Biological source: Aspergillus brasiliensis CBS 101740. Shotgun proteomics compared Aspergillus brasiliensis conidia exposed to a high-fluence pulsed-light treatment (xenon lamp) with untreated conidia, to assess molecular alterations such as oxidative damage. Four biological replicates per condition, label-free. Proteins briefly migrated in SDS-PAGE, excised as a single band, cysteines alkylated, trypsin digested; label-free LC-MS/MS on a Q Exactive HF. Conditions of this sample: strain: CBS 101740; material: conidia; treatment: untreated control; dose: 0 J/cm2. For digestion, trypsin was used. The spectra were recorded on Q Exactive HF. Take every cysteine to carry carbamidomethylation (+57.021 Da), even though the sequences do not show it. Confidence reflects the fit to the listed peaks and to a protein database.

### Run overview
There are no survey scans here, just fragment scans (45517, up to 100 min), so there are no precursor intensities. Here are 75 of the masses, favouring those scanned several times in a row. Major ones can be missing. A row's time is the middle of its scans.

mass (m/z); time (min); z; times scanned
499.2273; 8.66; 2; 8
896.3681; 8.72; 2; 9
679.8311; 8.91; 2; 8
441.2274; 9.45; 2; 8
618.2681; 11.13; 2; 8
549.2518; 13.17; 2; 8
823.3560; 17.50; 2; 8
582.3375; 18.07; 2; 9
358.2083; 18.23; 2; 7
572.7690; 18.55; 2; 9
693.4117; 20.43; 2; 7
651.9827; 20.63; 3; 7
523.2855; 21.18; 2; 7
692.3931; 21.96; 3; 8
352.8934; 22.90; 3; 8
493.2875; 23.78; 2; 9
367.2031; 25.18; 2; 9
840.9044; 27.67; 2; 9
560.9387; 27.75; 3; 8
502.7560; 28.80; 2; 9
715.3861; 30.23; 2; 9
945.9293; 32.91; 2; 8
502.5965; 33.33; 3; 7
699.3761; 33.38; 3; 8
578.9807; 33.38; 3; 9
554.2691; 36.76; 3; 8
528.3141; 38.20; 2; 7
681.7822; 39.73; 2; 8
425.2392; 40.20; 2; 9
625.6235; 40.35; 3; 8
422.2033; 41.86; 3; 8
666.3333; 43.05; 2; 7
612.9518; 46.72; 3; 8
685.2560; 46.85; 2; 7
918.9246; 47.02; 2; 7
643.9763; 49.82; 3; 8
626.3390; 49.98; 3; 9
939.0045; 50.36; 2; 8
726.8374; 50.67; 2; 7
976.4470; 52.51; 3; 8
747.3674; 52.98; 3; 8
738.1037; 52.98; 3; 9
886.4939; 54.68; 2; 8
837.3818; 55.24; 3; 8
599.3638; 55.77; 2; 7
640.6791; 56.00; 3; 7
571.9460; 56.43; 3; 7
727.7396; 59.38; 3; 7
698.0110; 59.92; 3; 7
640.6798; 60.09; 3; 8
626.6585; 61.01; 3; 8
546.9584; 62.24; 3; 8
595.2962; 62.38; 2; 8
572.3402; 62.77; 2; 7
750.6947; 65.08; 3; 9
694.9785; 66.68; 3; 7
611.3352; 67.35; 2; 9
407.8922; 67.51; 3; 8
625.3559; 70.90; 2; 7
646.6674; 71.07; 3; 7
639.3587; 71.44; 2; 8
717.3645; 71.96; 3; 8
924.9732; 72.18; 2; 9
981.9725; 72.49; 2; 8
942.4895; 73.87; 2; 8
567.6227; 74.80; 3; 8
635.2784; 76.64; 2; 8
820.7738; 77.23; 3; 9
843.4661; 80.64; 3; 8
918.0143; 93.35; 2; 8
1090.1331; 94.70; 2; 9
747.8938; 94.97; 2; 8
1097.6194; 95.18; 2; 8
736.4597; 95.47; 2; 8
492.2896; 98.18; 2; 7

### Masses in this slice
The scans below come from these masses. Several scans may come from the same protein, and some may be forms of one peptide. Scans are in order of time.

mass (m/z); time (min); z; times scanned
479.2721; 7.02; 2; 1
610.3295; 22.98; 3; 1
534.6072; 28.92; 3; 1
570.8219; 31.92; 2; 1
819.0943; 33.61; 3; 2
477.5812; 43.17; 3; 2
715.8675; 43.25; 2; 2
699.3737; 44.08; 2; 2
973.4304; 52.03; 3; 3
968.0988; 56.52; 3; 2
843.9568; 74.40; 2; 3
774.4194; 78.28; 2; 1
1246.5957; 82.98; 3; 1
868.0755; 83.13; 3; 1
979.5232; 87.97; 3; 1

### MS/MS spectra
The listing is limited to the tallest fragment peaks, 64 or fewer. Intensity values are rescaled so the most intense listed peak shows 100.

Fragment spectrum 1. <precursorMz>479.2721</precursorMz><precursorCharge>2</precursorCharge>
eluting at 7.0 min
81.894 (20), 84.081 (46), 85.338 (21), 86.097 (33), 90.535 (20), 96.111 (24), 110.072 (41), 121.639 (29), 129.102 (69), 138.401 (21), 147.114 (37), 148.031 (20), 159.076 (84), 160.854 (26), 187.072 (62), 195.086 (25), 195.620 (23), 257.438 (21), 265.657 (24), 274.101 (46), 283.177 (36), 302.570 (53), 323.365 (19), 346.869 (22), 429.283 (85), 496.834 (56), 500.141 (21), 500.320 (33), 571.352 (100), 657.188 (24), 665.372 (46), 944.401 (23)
Candidate: DASLAAPGKK
Reliability: very strong
Peak assignments:
81.894 (20) = ?, 84.081 (46) = imm. K-NH3, 85.338 (21) = ?, 86.097 (33) = imm. L/I, 90.535 (20) = ?, 96.111 (24) = ?, 110.072 (41) = ?, 121.639 (29) = ?, 129.102 (69) = y1-H2O, 138.401 (21) = ?, 147.114 (37) = y1, 148.031 (20) = ?, 159.076 (84) = a2, 160.854 (26) = ?, 187.072 (62) = b2, 195.086 (25) = ?, 195.620 (23) = ?, 257.438 (21) = ?, 265.657 (24) = ?, 274.101 (46) = b3, 283.177 (36) = internal-PGK, 302.570 (53) = ?, 323.365 (19) = ?, 346.869 (22) = ?, 429.283 (85) = y4, 496.834 (56) = ?, 500.141 (21) = ?, 500.320 (33) = y5, 571.352 (100) = y6, 657.188 (24) = ?, 665.372 (46) = ?, 944.401 (23) = ?

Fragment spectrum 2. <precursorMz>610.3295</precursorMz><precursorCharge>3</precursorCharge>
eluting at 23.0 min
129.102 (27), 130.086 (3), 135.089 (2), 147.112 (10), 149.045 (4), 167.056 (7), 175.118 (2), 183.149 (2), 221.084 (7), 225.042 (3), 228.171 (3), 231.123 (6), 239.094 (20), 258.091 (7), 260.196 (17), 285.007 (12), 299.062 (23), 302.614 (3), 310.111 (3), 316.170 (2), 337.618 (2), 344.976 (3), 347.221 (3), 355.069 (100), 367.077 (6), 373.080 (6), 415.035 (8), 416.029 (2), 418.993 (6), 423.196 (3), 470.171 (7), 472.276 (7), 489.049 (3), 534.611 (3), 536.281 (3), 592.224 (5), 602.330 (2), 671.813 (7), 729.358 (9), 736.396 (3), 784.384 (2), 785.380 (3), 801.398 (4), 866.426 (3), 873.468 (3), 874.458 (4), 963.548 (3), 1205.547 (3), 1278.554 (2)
Candidate: VKHGDIITVHPCPDIK
Reliability: strong
Peak assignments:
129.102 (27) = y1-H2O, 130.086 (3) = y1-NH3, 135.089 (2) = ?, 147.112 (10) = y1, 149.045 (4) = ?, 167.056 (7) = ?, 175.118 (2) = ?, 183.149 (2) = ?, 221.084 (7) = ?, 225.042 (3) = ?, 228.171 (3) = b2, 231.123 (6) = ?, 239.094 (20) = ?, 258.091 (7) = ?, 260.196 (17) = y2, 285.007 (12) = ?, 299.062 (23) = ?, 302.614 (3) = ?, 310.111 (3) = ?, 316.170 (2) = ?, 337.618 (2) = ?, 344.976 (3) = ?, 347.221 (3) = b3-H2O, 355.069 (100) = ?, 367.077 (6) = ?, 373.080 (6) = ?, 415.035 (8) = ?, 416.029 (2) = ?, 418.993 (6) = ?, 423.196 (3) = ?, 470.171 (7) = ?, 472.276 (7) = y4, 489.049 (3) = ?, 534.611 (3) = y14(3+), 536.281 (3) = ?, 592.224 (5) = ?, 602.330 (2) = ?, 671.813 (7) = ?, 729.358 (9) = y6, 736.396 (3) = ?, 784.384 (2) = ?, 785.380 (3) = b14(2+), 801.398 (4) = y14(2+), 866.426 (3) = y7, 873.468 (3) = ?, 874.458 (4) = ?, 963.548 (3) = b9, 1205.547 (3) = ?, 1278.554 (2) = ?

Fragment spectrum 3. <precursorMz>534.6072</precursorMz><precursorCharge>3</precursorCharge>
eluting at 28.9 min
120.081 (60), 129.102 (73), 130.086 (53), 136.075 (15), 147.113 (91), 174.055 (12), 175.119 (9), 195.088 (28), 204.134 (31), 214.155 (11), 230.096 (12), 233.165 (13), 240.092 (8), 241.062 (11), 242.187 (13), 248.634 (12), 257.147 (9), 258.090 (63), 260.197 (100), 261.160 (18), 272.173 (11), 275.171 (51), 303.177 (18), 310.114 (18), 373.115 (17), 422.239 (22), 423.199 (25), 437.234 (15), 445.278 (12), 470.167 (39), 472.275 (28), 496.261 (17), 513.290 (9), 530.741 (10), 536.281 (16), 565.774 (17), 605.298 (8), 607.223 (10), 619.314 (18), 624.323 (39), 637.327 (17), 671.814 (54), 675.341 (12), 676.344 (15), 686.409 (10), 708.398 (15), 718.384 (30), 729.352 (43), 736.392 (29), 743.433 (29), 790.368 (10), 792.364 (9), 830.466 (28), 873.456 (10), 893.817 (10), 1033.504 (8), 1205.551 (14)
Compared with scan 2, the neutral mass is about 227.17 Da lighter. Recurring here: scan 2's y1, y2, y4 and y6. Shifted by that mass: scan 2's b9 to 736.39 (b7 here).
Candidate: HGDIITVHPCPDIK
Reliability: very strong
Peak assignments:
120.081 (60) = ?, 129.102 (73) = y1-H2O, 130.086 (53) = y1-NH3, 136.075 (15) = ?, 147.113 (91) = y1, 174.055 (12) = ?, 175.119 (9) = ?, 195.088 (28) = b2, 204.134 (31) = ?, 214.155 (11) = ?, 230.096 (12) = internal-PC-CO, 233.165 (13) = ?, 240.092 (8) = ?, 241.062 (11) = ?, 242.187 (13) = y2-H2O, 248.634 (12) = ?, 257.147 (9) = ?, 258.090 (63) = internal-PC, 260.197 (100) = y2, 261.160 (18) = ?, 272.173 (11) = ?, 275.171 (51) = ?, 303.177 (18) = ?, 310.114 (18) = b3, 373.115 (17) = internal-CPD, 422.239 (22) = ?, 423.199 (25) = b4, 437.234 (15) = b8(2+), 445.278 (12) = ?, 470.167 (39) = internal-PCPD, 472.275 (28) = y4, 496.261 (17) = ?, 513.290 (9) = ?, 530.741 (10) = ?, 536.281 (16) = b5, 565.774 (17) = b10(2+), 605.298 (8) = b11-H2O(2+), 607.223 (10) = ?, 619.314 (18) = b6-H2O, 624.323 (39) = ?, 637.327 (17) = b6, 671.814 (54) = b12(2+), 675.341 (12) = ?, 676.344 (15) = ?, 686.409 (10) = ?, 708.398 (15) = a7, 718.384 (30) = b7-H2O, 729.352 (43) = y6, 736.392 (29) = b7, 743.433 (29) = ?, 790.368 (10) = ?, 792.364 (9) = ?, 830.466 (28) = ?, 873.456 (10) = b8, 893.817 (10) = ?, 1033.504 (8) = ?, 1205.551 (14) = ?

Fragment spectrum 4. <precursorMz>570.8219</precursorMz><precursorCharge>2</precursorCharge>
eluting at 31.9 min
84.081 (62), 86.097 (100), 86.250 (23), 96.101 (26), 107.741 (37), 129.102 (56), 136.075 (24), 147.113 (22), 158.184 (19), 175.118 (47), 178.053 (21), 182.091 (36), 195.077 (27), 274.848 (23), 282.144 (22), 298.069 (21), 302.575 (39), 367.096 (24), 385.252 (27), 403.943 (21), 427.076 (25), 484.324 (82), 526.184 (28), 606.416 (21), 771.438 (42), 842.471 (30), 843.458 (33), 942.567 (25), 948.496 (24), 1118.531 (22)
Candidate: QAVATADVPIR
Reliability: very strong
Peak assignments:
84.081 (62) = ?, 86.097 (100) = imm. L/I, 86.250 (23) = ?, 96.101 (26) = ?, 107.741 (37) = ?, 129.102 (56) = ?, 136.075 (24) = ?, 147.113 (22) = ?, 158.184 (19) = ?, 175.118 (47) = y1, 178.053 (21) = ?, 182.091 (36) = b2-H2O, 195.077 (27) = ?, 274.848 (23) = ?, 282.144 (22) = b3-NH3, 298.069 (21) = ?, 302.575 (39) = ?, 367.096 (24) = ?, 385.252 (27) = y3, 403.943 (21) = ?, 427.076 (25) = ?, 484.324 (82) = y4, 526.184 (28) = ?, 606.416 (21) = ?, 771.438 (42) = y7, 842.471 (30) = y8, 843.458 (33) = ?, 942.567 (25) = ?, 948.496 (24) = ?, 1118.531 (22) = ?

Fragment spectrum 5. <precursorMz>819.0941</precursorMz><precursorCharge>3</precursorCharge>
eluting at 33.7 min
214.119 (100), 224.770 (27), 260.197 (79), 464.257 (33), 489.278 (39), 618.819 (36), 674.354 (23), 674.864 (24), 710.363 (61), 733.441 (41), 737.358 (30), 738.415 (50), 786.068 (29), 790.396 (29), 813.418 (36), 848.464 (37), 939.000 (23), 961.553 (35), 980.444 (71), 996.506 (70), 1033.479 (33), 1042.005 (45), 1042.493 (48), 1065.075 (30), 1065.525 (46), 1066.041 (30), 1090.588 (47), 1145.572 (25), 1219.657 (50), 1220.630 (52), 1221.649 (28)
Candidate: VNLHDASGADKKEELDTSTAILK
Reliability: very strong
Peak assignments:
214.119 (100) = b2, 224.770 (27) = ?, 260.197 (79) = y2, 464.257 (33) = b4, 489.278 (39) = ?, 618.819 (36) = b12(2+), 674.354 (23) = ?, 674.864 (24) = ?, 710.363 (61) = y20(3+), 733.441 (41) = y7, 737.358 (30) = b7, 738.415 (50) = y13(2+), 786.068 (29) = y22(3+), 790.396 (29) = ?, 813.418 (36) = precursor-NH3(3+), 848.464 (37) = y8, 939.000 (23) = y18(2+), 961.553 (35) = y9, 980.444 (71) = b10, 996.506 (70) = y19(2+), 1033.479 (33) = b20-NH3(2+), 1042.005 (45) = b20(2+), 1042.493 (48) = ?, 1065.075 (30) = ?, 1065.525 (46) = ?, 1066.041 (30) = ?, 1090.588 (47) = y10, 1145.572 (25) = ?, 1219.657 (50) = y11, 1220.630 (52) = ?, 1221.649 (28) = ?

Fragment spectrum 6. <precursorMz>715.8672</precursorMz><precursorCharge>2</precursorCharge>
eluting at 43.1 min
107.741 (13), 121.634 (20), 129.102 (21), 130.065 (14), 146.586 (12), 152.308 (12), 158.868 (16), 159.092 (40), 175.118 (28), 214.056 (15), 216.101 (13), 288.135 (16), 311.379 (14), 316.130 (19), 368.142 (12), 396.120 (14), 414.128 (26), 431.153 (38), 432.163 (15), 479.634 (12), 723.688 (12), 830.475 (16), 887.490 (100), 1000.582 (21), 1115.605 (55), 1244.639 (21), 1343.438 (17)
Candidate: WEDIGGLEEVKR
Reliability: very strong
Peak assignments:
107.741 (13) = ?, 121.634 (20) = ?, 129.102 (21) = ?, 130.065 (14) = ?, 146.586 (12) = ?, 152.308 (12) = ?, 158.868 (16) = ?, 159.092 (40) = imm. W, 175.118 (28) = y1, 214.056 (15) = ?, 216.101 (13) = ?, 288.135 (16) = a2, 311.379 (14) = ?, 316.130 (19) = b2, 368.142 (12) = ?, 396.120 (14) = ?, 414.128 (26) = ?, 431.153 (38) = b3, 432.163 (15) = ?, 479.634 (12) = ?, 723.688 (12) = ?, 830.475 (16) = y7, 887.490 (100) = y8, 1000.582 (21) = y9, 1115.605 (55) = y10, 1244.639 (21) = y11, 1343.438 (17) = ?

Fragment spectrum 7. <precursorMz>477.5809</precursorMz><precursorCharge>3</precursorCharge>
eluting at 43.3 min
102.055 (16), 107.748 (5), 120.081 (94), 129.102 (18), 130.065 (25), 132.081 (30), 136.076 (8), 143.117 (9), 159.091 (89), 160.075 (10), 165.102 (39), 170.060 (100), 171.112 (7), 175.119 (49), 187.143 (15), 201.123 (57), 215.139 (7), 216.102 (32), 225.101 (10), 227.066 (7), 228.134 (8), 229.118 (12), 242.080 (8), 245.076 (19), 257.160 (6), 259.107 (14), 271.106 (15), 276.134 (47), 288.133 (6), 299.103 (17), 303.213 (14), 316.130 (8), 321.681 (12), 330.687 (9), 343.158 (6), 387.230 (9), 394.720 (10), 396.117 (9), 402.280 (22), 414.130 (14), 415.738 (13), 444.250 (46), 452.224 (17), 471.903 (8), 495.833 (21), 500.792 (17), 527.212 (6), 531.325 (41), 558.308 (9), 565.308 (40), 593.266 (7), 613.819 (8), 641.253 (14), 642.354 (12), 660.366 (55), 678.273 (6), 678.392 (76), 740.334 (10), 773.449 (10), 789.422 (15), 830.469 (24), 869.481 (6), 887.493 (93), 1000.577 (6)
Same neutral mass as scan 6, in a different charge state and at about the same time. Recurring here: scan 6's b2, y1, y7, y8 and y9.
Candidate: WEDIGGLEEVKR
Reliability: very strong
Peak assignments:
102.055 (16) = imm. E, 107.748 (5) = ?, 120.081 (94) = ?, 129.102 (18) = ?, 130.065 (25) = ?, 132.081 (30) = ?, 136.076 (8) = ?, 143.117 (9) = ?, 159.091 (89) = imm. W, 160.075 (10) = ?, 165.102 (39) = ?, 170.060 (100) = ?, 171.112 (7) = ?, 175.119 (49) = y1, 187.143 (15) = ?, 201.123 (57) = ?, 215.139 (7) = ?, 216.102 (32) = ?, 225.101 (10) = ?, 227.066 (7) = ?, 228.134 (8) = internal-IGG, 229.118 (12) = ?, 242.080 (8) = ?, 245.076 (19) = ?, 257.160 (6) = y4-H2O(2+), 259.107 (14) = ?, 271.106 (15) = ?, 276.134 (47) = ?, 288.133 (6) = a2, 299.103 (17) = ?, 303.213 (14) = y2, 316.130 (8) = b2, 321.681 (12) = y5-H2O(2+), 330.687 (9) = y5(2+), 343.158 (6) = internal-DIGG, 387.230 (9) = y6(2+), 394.720 (10) = ?, 396.117 (9) = ?, 402.280 (22) = y3, 414.130 (14) = ?, 415.738 (13) = y7(2+), 444.250 (46) = y8(2+), 452.224 (17) = ?, 471.903 (8) = precursor-NH3(3+), 495.833 (21) = ?, 500.792 (17) = y9(2+), 527.212 (6) = ?, 531.325 (41) = y4, 558.308 (9) = y10(2+), 565.308 (40) = ?, 593.266 (7) = ?, 613.819 (8) = y11-H2O(2+), 641.253 (14) = ?, 642.354 (12) = y5-H2O, 660.366 (55) = y5, 678.273 (6) = ?, 678.392 (76) = ?, 740.334 (10) = ?, 773.449 (10) = y6, 789.422 (15) = ?, 830.469 (24) = y7, 869.481 (6) = y8-H2O, 887.493 (93) = y8, 1000.577 (6) = y9

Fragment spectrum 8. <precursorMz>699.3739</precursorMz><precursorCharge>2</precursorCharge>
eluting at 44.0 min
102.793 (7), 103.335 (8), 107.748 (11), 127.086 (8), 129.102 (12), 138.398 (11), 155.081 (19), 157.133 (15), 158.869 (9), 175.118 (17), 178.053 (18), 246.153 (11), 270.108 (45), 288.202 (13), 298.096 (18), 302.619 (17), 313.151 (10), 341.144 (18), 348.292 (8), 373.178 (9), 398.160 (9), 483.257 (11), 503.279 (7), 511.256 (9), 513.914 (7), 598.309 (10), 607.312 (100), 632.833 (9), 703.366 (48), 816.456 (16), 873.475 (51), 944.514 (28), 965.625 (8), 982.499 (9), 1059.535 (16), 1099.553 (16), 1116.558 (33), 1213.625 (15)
Candidate: LAPGDAGITNEIAR
Reliability: very strong
Peak assignments:
102.793 (7) = ?, 103.335 (8) = ?, 107.748 (11) = ?, 127.086 (8) = internal-PG-CO, 129.102 (12) = ?, 138.398 (11) = ?, 155.081 (19) = internal-PG, 157.133 (15) = a2, 158.869 (9) = ?, 175.118 (17) = y1, 178.053 (18) = ?, 246.153 (11) = y2, 270.108 (45) = internal-PGD, 288.202 (13) = ?, 298.096 (18) = ?, 302.619 (17) = ?, 313.151 (10) = ?, 341.144 (18) = internal-APGD, 348.292 (8) = ?, 373.178 (9) = ?, 398.160 (9) = ?, 483.257 (11) = ?, 503.279 (7) = ?, 511.256 (9) = ?, 513.914 (7) = ?, 598.309 (10) = y12-H2O(2+), 607.312 (100) = y12(2+), 632.833 (9) = ?, 703.366 (48) = y6, 816.456 (16) = y7, 873.475 (51) = y8, 944.514 (28) = y9, 965.625 (8) = ?, 982.499 (9) = ?, 1059.535 (16) = y10, 1099.553 (16) = y11-NH3, 1116.558 (33) = y11, 1213.625 (15) = y12

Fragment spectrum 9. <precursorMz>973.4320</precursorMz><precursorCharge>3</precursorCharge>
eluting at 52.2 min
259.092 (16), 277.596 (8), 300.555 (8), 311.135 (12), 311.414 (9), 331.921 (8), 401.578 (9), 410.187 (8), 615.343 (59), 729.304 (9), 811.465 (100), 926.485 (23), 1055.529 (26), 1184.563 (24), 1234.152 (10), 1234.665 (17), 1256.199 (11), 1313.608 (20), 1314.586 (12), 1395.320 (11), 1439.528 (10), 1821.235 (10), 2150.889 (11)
Candidate: EAQGEDVKM(ox)EDEEVEEEDPVPELTR
Reliability: strong
Peak assignments:
259.092 (16) = internal-EE, 277.596 (8) = ?, 300.555 (8) = ?, 311.135 (12) = b3-H2O, 311.414 (9) = ?, 331.921 (8) = ?, 401.578 (9) = ?, 410.187 (8) = ?, 615.343 (59) = y5, 729.304 (9) = b7, 811.465 (100) = y7, 926.485 (23) = y8, 1055.529 (26) = y9, 1184.563 (24) = y10, 1234.152 (10) = ?, 1234.665 (17) = ?, 1256.199 (11) = ?, 1313.608 (20) = y11, 1314.586 (12) = ?, 1395.320 (11) = ?, 1439.528 (10) = ?, 1821.235 (10) = ?, 2150.889 (11) = ?

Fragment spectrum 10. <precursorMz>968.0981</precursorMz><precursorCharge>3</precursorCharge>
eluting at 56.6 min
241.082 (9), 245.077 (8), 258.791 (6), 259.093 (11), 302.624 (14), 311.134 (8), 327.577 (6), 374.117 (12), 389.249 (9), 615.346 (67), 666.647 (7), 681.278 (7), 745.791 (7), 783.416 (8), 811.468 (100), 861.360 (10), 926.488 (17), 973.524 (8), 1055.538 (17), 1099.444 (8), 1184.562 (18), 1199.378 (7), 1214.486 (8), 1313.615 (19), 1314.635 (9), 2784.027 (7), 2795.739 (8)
Compared with scan 9, the neutral mass is about 16.00 Da lighter. The peaks in common include that scan's y5, y7, y8, y9, y10 and y11.
Candidate: EAQGEDVKMEDEEVEEEDPVPELTR
Reliability: strong
Peak assignments:
241.082 (9) = internal-EE-H2O, 245.077 (8) = internal-ED, 258.791 (6) = ?, 259.093 (11) = internal-EE, 302.624 (14) = ?, 311.134 (8) = b3-H2O, 327.577 (6) = ?, 374.117 (12) = internal-EDE, 389.249 (9) = y3, 615.346 (67) = y5, 666.647 (7) = ?, 681.278 (7) = b12(2+), 745.791 (7) = b13(2+), 783.416 (8) = ?, 811.468 (100) = y7, 861.360 (10) = ?, 926.488 (17) = y8, 973.524 (8) = ?, 1055.538 (17) = y9, 1099.444 (8) = ?, 1184.562 (18) = y10, 1199.378 (7) = ?, 1214.486 (8) = b11-H2O, 1313.615 (19) = y11, 1314.635 (9) = ?, 2784.027 (7) = ?, 2795.739 (8) = ?

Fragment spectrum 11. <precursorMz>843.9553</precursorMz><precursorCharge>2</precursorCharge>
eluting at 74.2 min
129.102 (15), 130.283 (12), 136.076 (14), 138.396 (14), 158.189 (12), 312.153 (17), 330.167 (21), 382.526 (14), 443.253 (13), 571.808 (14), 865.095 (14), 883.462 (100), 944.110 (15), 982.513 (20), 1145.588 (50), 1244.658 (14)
Candidate: LDTLVYVPLPDQASR
Reliability: strong
Peak assignments:
129.102 (15) = ?, 130.283 (12) = ?, 136.076 (14) = imm. Y, 138.396 (14) = ?, 158.189 (12) = ?, 312.153 (17) = b3-H2O, 330.167 (21) = b3, 382.526 (14) = ?, 443.253 (13) = b4, 571.808 (14) = ?, 865.095 (14) = ?, 883.462 (100) = y8, 944.110 (15) = ?, 982.513 (20) = y9, 1145.588 (50) = y10, 1244.658 (14) = y11

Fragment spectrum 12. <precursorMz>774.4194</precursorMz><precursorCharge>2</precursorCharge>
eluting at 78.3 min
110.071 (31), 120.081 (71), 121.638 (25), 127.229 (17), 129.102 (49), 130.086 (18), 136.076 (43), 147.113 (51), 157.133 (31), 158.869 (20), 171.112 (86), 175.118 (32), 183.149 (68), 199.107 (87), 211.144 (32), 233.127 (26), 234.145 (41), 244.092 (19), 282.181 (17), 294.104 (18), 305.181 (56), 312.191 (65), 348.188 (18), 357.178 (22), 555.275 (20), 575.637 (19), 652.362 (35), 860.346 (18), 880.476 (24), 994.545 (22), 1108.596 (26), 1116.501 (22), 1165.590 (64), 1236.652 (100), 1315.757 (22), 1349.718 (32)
Candidate: TPIAGDIDLSFIASK
Reliability: very strong
Peak assignments:
110.071 (31) = ?, 120.081 (71) = imm. F, 121.638 (25) = ?, 127.229 (17) = ?, 129.102 (49) = y1-H2O, 130.086 (18) = y1-NH3, 136.076 (43) = ?, 147.113 (51) = y1, 157.133 (31) = ?, 158.869 (20) = ?, 171.112 (86) = a2, 175.118 (32) = ?, 183.149 (68) = internal-PI-CO, 199.107 (87) = b2, 211.144 (32) = internal-PI, 233.127 (26) = ?, 234.145 (41) = y2, 244.092 (19) = internal-AGD, 282.181 (17) = internal-PIA, 294.104 (18) = ?, 305.181 (56) = y3, 312.191 (65) = b3, 348.188 (18) = internal-LSF, 357.178 (22) = internal-IAGD, 555.275 (20) = b6, 575.637 (19) = ?, 652.362 (35) = y6, 860.346 (18) = ?, 880.476 (24) = y8, 994.545 (22) = ?, 1108.596 (26) = y10, 1116.501 (22) = ?, 1165.590 (64) = y11, 1236.652 (100) = y12, 1315.757 (22) = ?, 1349.718 (32) = y13

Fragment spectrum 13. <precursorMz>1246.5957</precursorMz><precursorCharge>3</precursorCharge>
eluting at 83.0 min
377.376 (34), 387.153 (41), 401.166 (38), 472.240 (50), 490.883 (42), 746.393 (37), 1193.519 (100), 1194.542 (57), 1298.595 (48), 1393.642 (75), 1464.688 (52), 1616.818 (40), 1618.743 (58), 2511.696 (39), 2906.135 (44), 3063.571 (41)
Candidate: LGDDVDLETIAAETHGYVGSDLASLCSEAAMQQIR picked at isotope +2
Reliability: weak
Peak assignments:
377.376 (34) = ?, 387.153 (41) = ?, 401.166 (38) = b4, 472.240 (50) = ?, 490.883 (42) = ?, 746.393 (37) = y6, 1193.519 (100) = y10, 1194.542 (57) = ?, 1298.595 (48) = ?, 1393.642 (75) = y12, 1464.688 (52) = y13, 1616.818 (40) = ?, 1618.743 (58) = y30(2+), 2511.696 (39) = ?, 2906.135 (44) = ?, 3063.571 (41) = ?

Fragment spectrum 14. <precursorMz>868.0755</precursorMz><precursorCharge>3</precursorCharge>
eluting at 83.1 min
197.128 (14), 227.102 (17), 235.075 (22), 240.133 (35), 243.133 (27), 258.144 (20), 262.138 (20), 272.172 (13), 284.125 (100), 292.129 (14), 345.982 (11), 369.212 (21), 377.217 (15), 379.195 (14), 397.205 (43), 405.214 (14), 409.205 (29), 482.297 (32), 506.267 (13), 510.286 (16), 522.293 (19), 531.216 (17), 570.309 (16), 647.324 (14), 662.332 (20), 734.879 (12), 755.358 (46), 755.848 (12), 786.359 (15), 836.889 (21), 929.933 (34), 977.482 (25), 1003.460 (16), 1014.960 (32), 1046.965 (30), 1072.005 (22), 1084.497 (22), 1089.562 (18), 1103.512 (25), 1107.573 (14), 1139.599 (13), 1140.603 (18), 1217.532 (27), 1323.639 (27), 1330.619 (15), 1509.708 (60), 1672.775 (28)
Candidate: not identified

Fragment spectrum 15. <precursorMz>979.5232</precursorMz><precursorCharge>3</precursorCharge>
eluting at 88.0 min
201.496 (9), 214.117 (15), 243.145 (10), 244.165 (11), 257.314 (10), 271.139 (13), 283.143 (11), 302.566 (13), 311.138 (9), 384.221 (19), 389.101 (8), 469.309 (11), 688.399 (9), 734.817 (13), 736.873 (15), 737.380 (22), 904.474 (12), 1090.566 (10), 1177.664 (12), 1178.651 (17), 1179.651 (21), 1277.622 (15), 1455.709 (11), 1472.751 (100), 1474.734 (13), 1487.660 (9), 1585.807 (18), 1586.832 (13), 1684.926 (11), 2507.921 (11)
Candidate: GGVIGIFFENAFVIPVGESVHTFFQPK
Reliability: strong
Peak assignments:
201.496 (9) = ?, 214.117 (15) = b3, 243.145 (10) = ?, 244.165 (11) = y2, 257.314 (10) = ?, 271.139 (13) = ?, 283.143 (11) = ?, 302.566 (13) = ?, 311.138 (9) = ?, 384.221 (19) = b5, 389.101 (8) = ?, 469.309 (11) = ?, 688.399 (9) = ?, 734.817 (13) = ?, 736.873 (15) = y13(2+), 737.380 (22) = y13(2+) M+1, 904.474 (12) = y7, 1090.566 (10) = y9, 1177.664 (12) = ?, 1178.651 (17) = ?, 1179.651 (21) = ?, 1277.622 (15) = ?, 1455.709 (11) = y13-NH3, 1472.751 (100) = y13, 1474.734 (13) = ?, 1487.660 (9) = ?, 1585.807 (18) = y14, 1586.832 (13) = ?, 1684.926 (11) = y15, 2507.921 (11) = ?

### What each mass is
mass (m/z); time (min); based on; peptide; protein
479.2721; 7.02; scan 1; DASLAAPGKK; AB hydrolase-1 domain-containing protein (A0A1L9UTB7)
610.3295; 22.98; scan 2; VKHGDIITVHPCPDIK; Cell division control protein 48 (A0A1L9U660)
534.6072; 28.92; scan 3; HGDIITVHPCPDIK; Cell division control protein 48 (A0A1L9U660)
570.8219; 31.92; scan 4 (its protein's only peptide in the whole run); QAVATADVPIR; TPR domain protein (A0A1L9U9Z0) (rests on one peptide)
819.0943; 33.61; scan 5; VNLHDASGADKKEELDTSTAILK; Cell division control protein 48 (A0A1L9U660)
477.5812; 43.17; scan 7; WEDIGGLEEVKR; Cell division control protein 48 (A0A1L9U660)
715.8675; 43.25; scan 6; WEDIGGLEEVKR; Cell division control protein 48 (A0A1L9U660)
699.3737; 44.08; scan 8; LAPGDAGITNEIAR; peptidylprolyl isomerase (A0A1L9ULU1)
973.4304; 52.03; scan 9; EAQGEDVKM(ox)EDEEVEEEDPVPELTR; Cell division control protein 48 (A0A1L9U660)
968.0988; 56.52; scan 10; EAQGEDVKMEDEEVEEEDPVPELTR; Cell division control protein 48 (A0A1L9U660)
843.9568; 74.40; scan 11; LDTLVYVPLPDQASR; Cell division control protein 48 (A0A1L9U660)
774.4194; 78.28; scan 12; TPIAGDIDLSFIASK; Cell division control protein 48 (A0A1L9U660)
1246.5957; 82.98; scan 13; LGDDVDLETIAAETHGYVGSDLASLCSEAAMQQIR picked at isotope +2 (uncertain); Cell division control protein 48 (A0A1L9U660), if the peptide is right
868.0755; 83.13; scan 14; unlabelled; -
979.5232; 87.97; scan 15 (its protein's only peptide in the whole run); GGVIGIFFENAFVIPVGESVHTFFQPK; AB hydrolase-1 domain-containing protein (A0A1L9U3D4) (rests on one peptide)

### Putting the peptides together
- Scans 2, 3, 5, 6, 7, 9, 10, 11 and 12: 7 peptides of Cell division control protein 48 (ASPBRDRAFT_59151, A0A1L9U660). These scans cover residues 14-36, 112-127, 495-506, 658-672, 683-697 and 733-757 of its 820 residues. Scan 13 may belong here too.